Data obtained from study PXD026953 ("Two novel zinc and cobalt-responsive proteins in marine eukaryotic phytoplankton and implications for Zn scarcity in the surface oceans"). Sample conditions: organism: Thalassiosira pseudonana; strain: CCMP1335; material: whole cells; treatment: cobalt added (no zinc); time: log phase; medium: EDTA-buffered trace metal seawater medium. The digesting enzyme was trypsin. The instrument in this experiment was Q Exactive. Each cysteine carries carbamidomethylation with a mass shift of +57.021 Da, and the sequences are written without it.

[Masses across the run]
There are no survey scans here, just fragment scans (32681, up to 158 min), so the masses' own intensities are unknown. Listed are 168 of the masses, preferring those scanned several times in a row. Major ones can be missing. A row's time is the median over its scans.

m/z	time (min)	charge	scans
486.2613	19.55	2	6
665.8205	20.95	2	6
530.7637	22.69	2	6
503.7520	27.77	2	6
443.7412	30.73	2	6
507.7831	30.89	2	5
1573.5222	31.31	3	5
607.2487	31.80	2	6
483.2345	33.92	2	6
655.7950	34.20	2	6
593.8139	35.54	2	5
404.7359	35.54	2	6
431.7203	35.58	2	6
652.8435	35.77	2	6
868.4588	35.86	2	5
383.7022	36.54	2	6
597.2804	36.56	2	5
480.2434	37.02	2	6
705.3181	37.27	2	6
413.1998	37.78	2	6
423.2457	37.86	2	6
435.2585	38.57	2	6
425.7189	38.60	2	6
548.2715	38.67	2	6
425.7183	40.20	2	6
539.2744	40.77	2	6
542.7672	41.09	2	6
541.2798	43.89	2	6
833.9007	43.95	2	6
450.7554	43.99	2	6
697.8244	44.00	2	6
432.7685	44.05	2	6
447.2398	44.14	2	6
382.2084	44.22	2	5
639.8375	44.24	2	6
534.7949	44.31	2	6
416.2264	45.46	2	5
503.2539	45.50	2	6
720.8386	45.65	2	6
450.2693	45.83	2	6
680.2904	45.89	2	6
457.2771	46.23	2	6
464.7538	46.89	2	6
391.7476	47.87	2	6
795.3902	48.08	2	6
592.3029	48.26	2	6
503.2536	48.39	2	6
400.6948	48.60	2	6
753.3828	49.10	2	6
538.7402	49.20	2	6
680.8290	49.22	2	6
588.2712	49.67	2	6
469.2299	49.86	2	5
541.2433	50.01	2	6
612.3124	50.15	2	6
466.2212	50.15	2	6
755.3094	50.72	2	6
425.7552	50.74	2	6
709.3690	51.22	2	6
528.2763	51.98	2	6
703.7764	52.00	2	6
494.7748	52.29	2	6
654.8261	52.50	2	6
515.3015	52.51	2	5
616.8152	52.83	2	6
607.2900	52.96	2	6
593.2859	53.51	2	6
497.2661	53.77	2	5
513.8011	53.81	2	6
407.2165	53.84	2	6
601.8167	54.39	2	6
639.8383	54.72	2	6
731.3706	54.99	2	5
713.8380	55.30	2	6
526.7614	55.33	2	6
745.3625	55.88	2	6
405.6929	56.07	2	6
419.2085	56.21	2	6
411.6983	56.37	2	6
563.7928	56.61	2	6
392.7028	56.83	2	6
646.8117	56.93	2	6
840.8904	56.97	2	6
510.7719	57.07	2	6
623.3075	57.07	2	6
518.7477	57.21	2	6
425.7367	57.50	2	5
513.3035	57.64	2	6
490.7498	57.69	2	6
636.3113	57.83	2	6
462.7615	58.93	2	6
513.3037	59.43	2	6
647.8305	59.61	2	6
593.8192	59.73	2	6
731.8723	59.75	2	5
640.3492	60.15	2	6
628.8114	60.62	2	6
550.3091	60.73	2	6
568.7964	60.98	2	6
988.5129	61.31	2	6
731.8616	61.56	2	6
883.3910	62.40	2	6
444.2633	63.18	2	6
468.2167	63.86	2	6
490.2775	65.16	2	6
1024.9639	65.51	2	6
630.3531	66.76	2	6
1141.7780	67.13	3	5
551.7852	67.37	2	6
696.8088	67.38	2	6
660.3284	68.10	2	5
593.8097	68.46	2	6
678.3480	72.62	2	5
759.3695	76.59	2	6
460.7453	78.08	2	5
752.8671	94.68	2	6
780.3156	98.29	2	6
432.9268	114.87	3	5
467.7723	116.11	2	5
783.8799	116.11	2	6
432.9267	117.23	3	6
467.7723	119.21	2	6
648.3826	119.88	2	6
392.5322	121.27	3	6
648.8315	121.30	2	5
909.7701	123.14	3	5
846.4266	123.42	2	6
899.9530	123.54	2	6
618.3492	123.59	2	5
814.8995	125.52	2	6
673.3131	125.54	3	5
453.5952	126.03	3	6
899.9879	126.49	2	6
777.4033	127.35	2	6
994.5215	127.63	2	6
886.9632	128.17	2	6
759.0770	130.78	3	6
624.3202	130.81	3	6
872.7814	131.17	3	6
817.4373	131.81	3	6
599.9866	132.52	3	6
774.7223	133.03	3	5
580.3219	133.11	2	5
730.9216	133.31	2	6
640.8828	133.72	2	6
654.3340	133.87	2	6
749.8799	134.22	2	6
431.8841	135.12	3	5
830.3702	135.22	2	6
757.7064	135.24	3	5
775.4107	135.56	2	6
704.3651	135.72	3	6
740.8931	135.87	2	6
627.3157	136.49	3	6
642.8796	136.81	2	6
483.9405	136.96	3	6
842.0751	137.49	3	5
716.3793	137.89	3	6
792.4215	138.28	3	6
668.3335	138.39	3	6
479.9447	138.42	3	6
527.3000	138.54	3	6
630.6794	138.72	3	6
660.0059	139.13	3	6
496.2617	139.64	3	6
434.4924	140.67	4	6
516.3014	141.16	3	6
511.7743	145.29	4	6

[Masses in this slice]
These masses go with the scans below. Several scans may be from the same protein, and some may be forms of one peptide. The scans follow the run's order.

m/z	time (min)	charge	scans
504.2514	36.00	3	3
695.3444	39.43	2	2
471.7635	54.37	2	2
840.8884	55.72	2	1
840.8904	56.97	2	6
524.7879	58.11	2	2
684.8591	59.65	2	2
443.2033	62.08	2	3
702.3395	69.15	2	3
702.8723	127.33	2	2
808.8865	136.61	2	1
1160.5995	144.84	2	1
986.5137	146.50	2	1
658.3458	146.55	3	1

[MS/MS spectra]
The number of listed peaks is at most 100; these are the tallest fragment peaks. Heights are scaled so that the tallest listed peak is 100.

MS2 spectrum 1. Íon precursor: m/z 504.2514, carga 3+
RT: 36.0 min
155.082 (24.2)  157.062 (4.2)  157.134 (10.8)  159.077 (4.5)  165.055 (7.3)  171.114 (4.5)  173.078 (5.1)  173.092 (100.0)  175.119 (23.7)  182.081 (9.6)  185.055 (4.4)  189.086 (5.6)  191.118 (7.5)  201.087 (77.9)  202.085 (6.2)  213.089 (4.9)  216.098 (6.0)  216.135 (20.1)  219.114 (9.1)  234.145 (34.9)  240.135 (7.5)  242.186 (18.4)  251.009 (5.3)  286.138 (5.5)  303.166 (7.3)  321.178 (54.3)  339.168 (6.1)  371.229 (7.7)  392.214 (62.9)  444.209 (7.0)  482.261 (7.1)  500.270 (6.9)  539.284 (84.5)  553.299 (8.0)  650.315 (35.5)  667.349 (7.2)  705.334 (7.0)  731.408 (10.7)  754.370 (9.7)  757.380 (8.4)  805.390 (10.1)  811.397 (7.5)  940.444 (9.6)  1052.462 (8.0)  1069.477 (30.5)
Peptide call: AELKEEGSQFASSK [99%]
Protein: Uncharacterized protein (THAPSDRAFT_268713, B8BZQ3, Thalassiosira pseudonana)
Peak assignments:
  234.145 y2
  321.178 y3
  392.214 y4
  539.284 y5
  667.349 y6
  754.370 y7
  811.397 y8
  940.444 y9
  1069.477 y10
  201.087 b2
  757.380 b7
  216.135 y2-H2O
  303.166 y3-H2O
  650.315 y6-NH3
  1052.462 y10-NH3
  553.299 b5-H2O
  173.092 a2
  159.077 internal AS
  191.118 internal FA-CO
  216.098 internal SQ
  219.114 internal FA
  242.186 internal LK
  371.229 internal ELK
  444.209 internal KEEG
  500.270 internal ELKE

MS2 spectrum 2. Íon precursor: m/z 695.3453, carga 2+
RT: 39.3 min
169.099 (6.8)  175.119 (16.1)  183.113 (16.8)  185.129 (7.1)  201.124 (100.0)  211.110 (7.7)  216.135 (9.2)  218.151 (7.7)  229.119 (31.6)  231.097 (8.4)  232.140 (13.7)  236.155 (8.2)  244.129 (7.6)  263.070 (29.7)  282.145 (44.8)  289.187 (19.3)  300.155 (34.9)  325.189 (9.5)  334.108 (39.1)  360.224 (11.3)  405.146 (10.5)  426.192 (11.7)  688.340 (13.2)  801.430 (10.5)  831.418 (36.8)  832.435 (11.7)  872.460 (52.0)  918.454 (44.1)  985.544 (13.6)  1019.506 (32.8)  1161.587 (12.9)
Peptide call: M(ox)DAAIAQQEQIR [99%]
Protein: protein-synthesizing GTPase (THAPS_7322, B5YNZ5, Thalassiosira pseudonana)
Peak assignments:
  175.119 y1
  801.430 y6
  872.460 y7
  985.544 y8
  263.070 b2
  334.108 b3
  405.146 b4

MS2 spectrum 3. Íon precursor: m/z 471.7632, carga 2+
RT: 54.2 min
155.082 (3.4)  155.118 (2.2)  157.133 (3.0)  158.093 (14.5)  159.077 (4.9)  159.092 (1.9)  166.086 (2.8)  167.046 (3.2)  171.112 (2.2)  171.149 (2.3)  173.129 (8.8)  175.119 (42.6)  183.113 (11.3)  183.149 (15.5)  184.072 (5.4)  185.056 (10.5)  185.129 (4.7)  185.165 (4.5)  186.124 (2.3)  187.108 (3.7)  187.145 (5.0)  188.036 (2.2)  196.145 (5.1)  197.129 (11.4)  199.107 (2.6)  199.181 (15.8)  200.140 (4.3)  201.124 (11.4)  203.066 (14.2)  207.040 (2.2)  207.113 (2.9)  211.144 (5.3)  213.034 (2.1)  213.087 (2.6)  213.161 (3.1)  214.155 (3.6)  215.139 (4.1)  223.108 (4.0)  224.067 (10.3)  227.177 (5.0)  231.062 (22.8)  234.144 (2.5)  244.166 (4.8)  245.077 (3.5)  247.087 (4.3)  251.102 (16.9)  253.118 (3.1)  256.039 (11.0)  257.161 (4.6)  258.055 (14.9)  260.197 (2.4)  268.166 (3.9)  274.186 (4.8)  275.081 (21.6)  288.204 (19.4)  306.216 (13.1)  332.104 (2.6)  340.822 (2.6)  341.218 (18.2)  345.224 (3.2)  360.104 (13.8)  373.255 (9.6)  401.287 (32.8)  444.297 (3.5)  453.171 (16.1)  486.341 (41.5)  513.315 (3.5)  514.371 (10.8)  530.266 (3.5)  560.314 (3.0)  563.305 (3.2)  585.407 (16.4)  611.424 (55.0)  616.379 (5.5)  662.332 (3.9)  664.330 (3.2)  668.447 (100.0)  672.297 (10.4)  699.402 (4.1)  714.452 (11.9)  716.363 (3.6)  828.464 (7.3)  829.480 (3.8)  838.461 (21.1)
Peptide call: NCGPILIR [99%]
Protein: Ascorbate peroxidase (THAPSDRAFT_38724, B8CFA9, Thalassiosira pseudonana)
Peak assignments:
  175.119 y1
  288.204 y2
  401.287 y3
  514.371 y4
  611.424 y5
  306.216 y5++
  668.447 y6
  275.081 b2
  332.104 b3
  158.093 y1-NH3
  258.055 b2-NH3
  247.087 a2
  155.082 internal GP
  183.149 internal PI-CO
  199.181 internal IL-CO
  211.144 internal PI
  227.177 internal IL
  268.166 internal GPI

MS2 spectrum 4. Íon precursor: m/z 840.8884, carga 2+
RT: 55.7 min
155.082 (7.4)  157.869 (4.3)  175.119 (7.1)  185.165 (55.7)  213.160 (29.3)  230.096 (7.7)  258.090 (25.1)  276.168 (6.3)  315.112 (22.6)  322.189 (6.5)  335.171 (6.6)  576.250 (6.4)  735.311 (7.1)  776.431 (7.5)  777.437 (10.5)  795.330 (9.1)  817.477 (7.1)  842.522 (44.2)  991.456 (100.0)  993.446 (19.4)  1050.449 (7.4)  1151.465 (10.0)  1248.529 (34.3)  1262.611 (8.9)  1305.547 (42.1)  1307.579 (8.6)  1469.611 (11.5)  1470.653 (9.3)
Peptide call: IVYGPCPVCETETR [99%]
Protein: Uncharacterized protein (THAPSDRAFT_268713, B8BZQ3, Thalassiosira pseudonana)
Peak assignments:
  175.119 y1
  276.168 y2
  795.330 y6
  991.456 y8
  1151.465 y9
  576.250 y9++
  1248.529 y10
  1305.547 y11
  213.160 b2
  185.165 a2
  155.082 internal GP
  230.096 internal PC-CO
  258.090 internal PC
  315.112 internal GPC

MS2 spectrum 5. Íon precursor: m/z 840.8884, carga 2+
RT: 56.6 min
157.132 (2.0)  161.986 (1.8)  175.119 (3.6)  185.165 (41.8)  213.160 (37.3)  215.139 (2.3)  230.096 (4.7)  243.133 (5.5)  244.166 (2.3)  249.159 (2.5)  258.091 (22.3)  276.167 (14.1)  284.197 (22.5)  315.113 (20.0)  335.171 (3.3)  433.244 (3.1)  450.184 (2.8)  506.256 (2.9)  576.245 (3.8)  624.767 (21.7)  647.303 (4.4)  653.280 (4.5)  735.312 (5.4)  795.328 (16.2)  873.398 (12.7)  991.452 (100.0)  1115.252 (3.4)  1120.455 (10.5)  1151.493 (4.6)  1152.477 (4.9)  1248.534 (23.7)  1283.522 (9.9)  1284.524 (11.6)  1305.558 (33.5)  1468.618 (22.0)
The same precursor as scan 4. Recurring here: scan 4's b2, y1, y2, y6, y8, y9++, y10 and y11.
Peptide call: IVYGPCPVCETETR [99%]
Protein: Uncharacterized protein (THAPSDRAFT_268713, B8BZQ3, Thalassiosira pseudonana)
Peak assignments:
  175.119 y1
  276.167 y2
  506.256 y4
  795.328 y6
  991.452 y8
  1151.493 y9
  576.245 y9++
  1248.534 y10
  624.767 y10++
  1305.558 y11
  653.280 y11++
  1468.618 y12
  213.160 b2
  433.244 b4
  185.165 a2
  230.096 internal PC-CO
  258.091 internal PC
  315.113 internal GPC

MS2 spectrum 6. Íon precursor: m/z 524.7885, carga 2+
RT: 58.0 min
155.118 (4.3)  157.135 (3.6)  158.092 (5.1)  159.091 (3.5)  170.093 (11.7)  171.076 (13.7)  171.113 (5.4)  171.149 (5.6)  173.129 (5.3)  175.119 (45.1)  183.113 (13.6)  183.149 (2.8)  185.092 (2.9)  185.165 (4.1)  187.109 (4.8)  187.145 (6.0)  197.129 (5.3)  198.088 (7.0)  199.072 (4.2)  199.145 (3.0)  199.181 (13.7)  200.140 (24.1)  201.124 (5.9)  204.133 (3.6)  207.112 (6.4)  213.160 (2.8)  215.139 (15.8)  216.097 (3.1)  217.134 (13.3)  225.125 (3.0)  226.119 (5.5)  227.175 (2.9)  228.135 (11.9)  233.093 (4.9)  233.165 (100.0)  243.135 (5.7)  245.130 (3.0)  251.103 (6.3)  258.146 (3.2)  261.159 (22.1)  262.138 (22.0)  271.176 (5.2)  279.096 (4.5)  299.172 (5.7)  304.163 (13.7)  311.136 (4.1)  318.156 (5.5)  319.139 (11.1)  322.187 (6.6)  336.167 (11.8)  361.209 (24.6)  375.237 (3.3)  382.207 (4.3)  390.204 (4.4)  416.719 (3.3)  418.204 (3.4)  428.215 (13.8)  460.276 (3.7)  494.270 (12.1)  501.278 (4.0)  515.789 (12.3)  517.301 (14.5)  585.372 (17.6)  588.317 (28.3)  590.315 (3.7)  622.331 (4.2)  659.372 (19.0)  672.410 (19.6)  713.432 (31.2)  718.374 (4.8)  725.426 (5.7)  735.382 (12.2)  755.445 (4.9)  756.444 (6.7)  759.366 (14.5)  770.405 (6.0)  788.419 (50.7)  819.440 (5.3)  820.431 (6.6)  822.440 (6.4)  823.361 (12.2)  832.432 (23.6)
Peptide call: FIEIIEER [60%]
Peak assignments:
  175.119 y1
  304.163 y2
  659.372 y5
  788.419 y6
  261.159 b2
  390.204 b3
  158.092 y1-NH3
  770.405 y6-H2O
  233.165 a2
  515.789 precursor-H2O++

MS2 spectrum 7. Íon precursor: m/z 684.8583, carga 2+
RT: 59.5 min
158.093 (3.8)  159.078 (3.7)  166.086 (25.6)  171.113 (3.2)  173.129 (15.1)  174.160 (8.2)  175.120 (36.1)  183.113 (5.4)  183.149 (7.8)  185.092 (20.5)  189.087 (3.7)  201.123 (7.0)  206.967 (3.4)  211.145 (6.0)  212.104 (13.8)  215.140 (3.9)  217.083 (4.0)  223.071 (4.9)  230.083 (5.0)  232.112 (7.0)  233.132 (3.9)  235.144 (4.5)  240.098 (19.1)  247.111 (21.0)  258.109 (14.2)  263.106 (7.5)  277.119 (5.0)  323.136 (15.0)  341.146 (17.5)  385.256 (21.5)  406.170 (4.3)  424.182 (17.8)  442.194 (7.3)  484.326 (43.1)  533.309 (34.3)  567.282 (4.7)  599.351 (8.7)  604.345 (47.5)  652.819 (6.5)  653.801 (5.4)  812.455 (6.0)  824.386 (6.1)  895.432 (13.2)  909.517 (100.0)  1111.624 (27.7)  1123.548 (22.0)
Peptide call: EQTTPNVDVPLR [99%]
Protein: J domain-containing protein (THAPSDRAFT_268157, B8BTB9, Thalassiosira pseudonana)
Peak assignments:
  175.120 y1
  385.256 y3
  484.326 y4
  599.351 y5
  812.455 y7
  909.517 y8
  1111.624 y10
  258.109 b2
  158.093 y1-NH3
  240.098 b2-H2O
  341.146 b3-H2O
  442.194 b4-H2O
  183.149 internal PL-CO
  211.145 internal PL
  212.104 internal PN

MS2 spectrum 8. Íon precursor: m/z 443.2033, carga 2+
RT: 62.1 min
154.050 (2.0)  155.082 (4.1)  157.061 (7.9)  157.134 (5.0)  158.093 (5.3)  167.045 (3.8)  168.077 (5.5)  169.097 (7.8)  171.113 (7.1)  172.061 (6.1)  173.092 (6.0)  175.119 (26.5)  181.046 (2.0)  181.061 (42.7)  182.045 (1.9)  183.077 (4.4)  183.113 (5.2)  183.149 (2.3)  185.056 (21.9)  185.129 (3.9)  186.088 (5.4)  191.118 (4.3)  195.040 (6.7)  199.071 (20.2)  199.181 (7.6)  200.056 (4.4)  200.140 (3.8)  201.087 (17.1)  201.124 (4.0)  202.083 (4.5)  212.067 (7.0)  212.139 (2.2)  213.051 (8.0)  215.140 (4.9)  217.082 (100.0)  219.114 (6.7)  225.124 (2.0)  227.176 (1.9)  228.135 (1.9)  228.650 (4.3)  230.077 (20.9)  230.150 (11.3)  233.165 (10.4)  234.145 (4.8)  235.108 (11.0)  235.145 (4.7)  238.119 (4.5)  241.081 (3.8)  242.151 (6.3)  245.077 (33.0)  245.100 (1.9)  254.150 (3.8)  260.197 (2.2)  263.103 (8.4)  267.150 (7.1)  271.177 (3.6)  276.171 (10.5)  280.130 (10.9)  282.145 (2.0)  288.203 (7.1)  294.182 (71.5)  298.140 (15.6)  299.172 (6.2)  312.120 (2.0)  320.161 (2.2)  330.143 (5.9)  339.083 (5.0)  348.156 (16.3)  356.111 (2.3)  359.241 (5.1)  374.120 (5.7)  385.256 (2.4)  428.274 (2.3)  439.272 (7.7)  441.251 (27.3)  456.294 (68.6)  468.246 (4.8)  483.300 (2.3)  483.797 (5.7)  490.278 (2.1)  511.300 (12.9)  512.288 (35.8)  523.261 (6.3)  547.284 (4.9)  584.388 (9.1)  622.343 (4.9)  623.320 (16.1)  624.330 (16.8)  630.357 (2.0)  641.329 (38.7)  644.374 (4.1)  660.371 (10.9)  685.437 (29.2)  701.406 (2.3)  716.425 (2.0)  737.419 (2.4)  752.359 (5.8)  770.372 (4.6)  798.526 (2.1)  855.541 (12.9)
Peptide call: DEEAFFK [95%]
Protein: Ascorbate peroxidase (THAPSDRAFT_38724, B8CFA9, Thalassiosira pseudonana)
Peak assignments:
  294.182 y2
  441.251 y3
  512.288 y4
  641.329 y5
  770.372 y6
  245.077 b2
  374.120 b3
  276.171 y2-H2O
  623.320 y5-H2O
  752.359 y6-H2O
  356.111 b3-H2O
  217.082 a2
  330.143 internal EAF-H2O
  348.156 internal EAF

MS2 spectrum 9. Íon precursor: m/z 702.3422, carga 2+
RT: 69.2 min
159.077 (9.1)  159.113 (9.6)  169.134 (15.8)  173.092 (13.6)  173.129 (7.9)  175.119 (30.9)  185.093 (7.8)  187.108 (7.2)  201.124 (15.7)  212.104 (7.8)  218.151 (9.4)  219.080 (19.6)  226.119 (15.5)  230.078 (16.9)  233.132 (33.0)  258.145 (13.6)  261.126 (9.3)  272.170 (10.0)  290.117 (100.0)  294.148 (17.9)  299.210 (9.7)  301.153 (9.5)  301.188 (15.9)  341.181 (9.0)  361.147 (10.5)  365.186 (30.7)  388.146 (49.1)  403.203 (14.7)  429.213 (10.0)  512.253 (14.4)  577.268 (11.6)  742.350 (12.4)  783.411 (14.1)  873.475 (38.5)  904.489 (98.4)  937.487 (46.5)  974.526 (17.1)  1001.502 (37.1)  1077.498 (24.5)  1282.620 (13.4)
Peptide call: no reliable match

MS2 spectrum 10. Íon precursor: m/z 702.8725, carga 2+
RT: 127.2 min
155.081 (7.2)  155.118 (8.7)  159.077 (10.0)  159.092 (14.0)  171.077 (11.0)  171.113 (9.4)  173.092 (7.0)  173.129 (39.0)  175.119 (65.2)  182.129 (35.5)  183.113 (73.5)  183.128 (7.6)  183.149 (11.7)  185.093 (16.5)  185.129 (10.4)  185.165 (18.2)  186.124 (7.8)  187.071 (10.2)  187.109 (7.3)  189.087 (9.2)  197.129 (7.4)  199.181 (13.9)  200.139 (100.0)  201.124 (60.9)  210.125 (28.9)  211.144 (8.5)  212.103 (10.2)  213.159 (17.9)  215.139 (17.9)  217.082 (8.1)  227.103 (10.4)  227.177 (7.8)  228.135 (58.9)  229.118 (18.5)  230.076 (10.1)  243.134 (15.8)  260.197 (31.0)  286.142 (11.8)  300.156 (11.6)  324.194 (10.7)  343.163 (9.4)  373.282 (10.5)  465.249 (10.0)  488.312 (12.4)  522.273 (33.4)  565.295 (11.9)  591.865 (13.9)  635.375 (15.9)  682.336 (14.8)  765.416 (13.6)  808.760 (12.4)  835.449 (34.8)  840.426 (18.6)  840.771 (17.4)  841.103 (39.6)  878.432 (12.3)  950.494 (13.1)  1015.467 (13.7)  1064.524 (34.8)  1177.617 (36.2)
Peptide call: QVLNDAEFDLLK [99%]
Protein: Uncharacterized protein (THAPSDRAFT_268713, B8BZQ3, Thalassiosira pseudonana)
Peak assignments:
  260.197 y2
  373.282 y3
  488.312 y4
  635.375 y5
  835.449 y7
  950.494 y8
  1064.524 y9
  1177.617 y10
  228.135 b2
  210.125 b2-H2O
  324.194 b3-NH3
  200.139 a2
  343.163 internal LND

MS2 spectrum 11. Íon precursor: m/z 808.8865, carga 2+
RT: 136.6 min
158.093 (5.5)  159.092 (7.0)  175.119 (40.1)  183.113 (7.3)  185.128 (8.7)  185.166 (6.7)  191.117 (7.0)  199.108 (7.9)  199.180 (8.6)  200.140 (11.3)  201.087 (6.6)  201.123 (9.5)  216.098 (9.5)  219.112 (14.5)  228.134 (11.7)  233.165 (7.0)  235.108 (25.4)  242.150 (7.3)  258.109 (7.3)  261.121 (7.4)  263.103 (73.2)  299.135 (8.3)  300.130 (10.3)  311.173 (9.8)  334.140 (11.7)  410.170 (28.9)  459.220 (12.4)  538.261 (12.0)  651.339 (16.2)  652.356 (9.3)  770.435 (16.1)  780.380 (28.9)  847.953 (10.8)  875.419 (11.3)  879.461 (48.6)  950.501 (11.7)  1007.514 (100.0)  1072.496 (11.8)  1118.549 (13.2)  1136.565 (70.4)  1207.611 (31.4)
Peptide call: FDFAEGAVELYAER [99%]
Protein: 40S ribosomal protein S3 (THAPSDRAFT_28049, B8C0D4, Thalassiosira pseudonana)
Peak assignments:
  175.119 y1
  538.261 y4
  651.339 y5
  780.380 y6
  879.461 y7
  950.501 y8
  1007.514 y9
  1136.565 y10
  1207.611 y11
  263.103 b2
  410.170 b3
  158.093 y1-NH3
  1118.549 y10-H2O
  235.108 a2
  191.117 internal FA-CO
  201.087 internal AE
  219.112 internal FA
  228.134 internal GAV
  258.109 internal AEG
  334.140 internal DFA

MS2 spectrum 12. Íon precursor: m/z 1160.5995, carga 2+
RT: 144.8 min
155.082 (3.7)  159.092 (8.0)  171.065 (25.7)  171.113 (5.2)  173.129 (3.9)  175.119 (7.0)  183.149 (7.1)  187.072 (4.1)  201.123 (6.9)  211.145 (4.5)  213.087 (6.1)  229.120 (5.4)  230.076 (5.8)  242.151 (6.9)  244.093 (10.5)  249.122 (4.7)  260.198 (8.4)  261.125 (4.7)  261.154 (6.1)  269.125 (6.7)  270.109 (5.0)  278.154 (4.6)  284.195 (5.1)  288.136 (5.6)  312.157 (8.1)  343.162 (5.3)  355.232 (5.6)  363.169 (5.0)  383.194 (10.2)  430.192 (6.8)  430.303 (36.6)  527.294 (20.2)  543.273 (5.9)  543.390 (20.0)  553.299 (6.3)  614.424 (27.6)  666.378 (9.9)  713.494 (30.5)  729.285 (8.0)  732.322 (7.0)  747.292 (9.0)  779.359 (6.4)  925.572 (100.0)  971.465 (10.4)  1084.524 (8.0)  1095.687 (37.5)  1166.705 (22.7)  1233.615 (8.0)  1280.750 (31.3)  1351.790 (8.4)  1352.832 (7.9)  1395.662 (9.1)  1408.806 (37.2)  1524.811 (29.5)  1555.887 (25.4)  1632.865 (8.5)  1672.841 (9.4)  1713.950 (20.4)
Peptide call: FTDGGEGTFGANAGLPDVALGLLK [99%]
Protein: Ascorbate peroxidase (THAPSDRAFT_38724, B8CFA9, Thalassiosira pseudonana)
Peak assignments:
  260.198 y2
  430.303 y4
  543.390 y5
  614.424 y6
  713.494 y7
  925.572 y9
  1095.687 y11
  1166.705 y12
  1280.750 y13
  1351.790 y14
  1408.806 y15
  1555.887 y16
  1713.950 y18
  249.122 b2
  747.292 b8-H2O
  171.113 internal GL
  183.149 internal LP-CO
  187.072 internal GE
  211.145 internal LP
  213.087 internal PD
  230.076 internal DGG
  242.151 internal AGL
  244.093 internal GGE
  284.195 internal VAL
  312.157 internal PDV
  355.232 internal ALGL
  363.169 internal GTFG
  383.194 internal GLPD
  553.299 internal PDVALG

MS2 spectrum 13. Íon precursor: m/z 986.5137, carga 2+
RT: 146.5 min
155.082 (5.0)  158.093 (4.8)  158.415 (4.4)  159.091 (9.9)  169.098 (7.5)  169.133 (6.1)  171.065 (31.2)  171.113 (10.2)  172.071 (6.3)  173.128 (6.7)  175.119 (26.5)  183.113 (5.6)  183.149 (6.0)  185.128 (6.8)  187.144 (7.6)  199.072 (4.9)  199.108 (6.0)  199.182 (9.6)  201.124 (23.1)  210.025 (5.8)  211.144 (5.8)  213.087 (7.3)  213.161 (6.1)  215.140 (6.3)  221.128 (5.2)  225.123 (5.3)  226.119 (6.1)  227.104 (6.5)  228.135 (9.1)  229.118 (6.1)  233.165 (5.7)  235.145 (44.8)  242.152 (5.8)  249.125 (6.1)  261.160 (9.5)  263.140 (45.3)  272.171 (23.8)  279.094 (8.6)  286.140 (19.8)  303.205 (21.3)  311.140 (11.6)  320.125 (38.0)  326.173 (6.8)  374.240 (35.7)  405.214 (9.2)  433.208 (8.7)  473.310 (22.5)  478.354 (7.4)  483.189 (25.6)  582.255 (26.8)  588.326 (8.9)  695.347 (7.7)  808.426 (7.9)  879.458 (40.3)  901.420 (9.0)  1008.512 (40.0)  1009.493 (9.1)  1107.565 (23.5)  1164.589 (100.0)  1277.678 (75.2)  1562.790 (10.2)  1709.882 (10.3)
Peptide call: VYFGDILGVEGFSDVAGVK [90%]
Protein: Uncharacterized protein (THAPSDRAFT_268713, B8BZQ3, Thalassiosira pseudonana)
Peak assignments:
  303.205 y3
  374.240 y4
  473.310 y5
  879.458 y9
  1008.512 y10
  1107.565 y11
  1164.589 y12
  1277.678 y13
  1562.790 y16
  1709.882 y17
  263.140 b2
  582.255 b5
  695.347 b6
  808.426 b7
  235.145 a2
  171.113 internal LG
  201.124 internal DI-CO
  228.135 internal VAG
  229.118 internal DI
  286.140 internal GDI
  311.140 internal YF
  320.125 internal FGD
  433.208 internal FGDI
  483.189 internal YFGD

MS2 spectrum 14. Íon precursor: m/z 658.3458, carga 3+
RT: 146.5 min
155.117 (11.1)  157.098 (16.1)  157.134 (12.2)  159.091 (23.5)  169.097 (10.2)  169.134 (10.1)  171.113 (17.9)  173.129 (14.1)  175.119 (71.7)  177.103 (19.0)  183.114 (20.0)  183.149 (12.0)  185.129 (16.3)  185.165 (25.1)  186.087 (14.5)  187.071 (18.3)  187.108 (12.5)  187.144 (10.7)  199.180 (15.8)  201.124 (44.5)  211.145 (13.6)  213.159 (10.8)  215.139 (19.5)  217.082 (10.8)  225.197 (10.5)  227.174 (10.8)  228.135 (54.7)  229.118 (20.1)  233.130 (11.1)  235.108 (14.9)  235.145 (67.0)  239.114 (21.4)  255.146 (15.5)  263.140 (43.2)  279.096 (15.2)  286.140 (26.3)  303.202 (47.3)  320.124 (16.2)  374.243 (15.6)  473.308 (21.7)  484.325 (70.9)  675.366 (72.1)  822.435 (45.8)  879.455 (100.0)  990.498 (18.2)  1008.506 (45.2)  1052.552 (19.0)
Peptide call: VYFGDILGVEGFSDVAGVK isolated at M+1 [90%]
Protein: Uncharacterized protein (THAPSDRAFT_268713, B8BZQ3, Thalassiosira pseudonana)
Peak assignments:
  303.202 y3
  374.243 y4
  473.308 y5
  675.366 y7
  822.435 y8
  879.455 y9
  1008.506 y10
  263.140 b2
  990.498 y10-H2O
  235.145 a2
  228.135 internal VAG
  286.140 internal GDI
  320.124 internal FGD

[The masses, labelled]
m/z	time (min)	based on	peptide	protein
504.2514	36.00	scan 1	AELKEEGSQFASSK	Uncharacterized protein (B8BZQ3)
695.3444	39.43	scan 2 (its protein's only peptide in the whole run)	M(ox)DAAIAQQEQIR	protein-synthesizing GTPase (B5YNZ5) (rests on one peptide)
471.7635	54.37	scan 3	NCGPILIR	Ascorbate peroxidase (B8CFA9)
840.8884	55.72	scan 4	IVYGPCPVCETETR	Uncharacterized protein (B8BZQ3)
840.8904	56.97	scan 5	IVYGPCPVCETETR	Uncharacterized protein (B8BZQ3)
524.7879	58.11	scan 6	FIEIIEER (uncertain)	-
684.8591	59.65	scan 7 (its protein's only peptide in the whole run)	EQTTPNVDVPLR	J domain-containing protein (B8BTB9) (rests on one peptide)
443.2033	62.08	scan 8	DEEAFFK	Ascorbate peroxidase (B8CFA9)
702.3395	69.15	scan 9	unassigned	-
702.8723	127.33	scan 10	QVLNDAEFDLLK	Uncharacterized protein (B8BZQ3)
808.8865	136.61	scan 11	FDFAEGAVELYAER	40S ribosomal protein S3 (B8C0D4)
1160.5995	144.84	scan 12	FTDGGEGTFGANAGLPDVALGLLK	Ascorbate peroxidase (B8CFA9)
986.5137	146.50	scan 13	VYFGDILGVEGFSDVAGVK	Uncharacterized protein (B8BZQ3)
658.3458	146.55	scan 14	VYFGDILGVEGFSDVAGVK isolated at M+1	Uncharacterized protein (B8BZQ3)

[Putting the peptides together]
- Scans 1, 4, 5, 10, 13 and 14: 4 peptides of Uncharacterized protein (THAPSDRAFT_268713, B8BZQ3, Thalassiosira pseudonana). These scans cover residues 121-132, 176-189 and 271-303 of its 327 residues.
- Scans 3, 8 and 12: 3 peptides of Ascorbate peroxidase (THAPSDRAFT_38724, B8CFA9, Thalassiosira pseudonana). These scans cover residues 19-26, 51-74 and 242-248 of its 269 residues.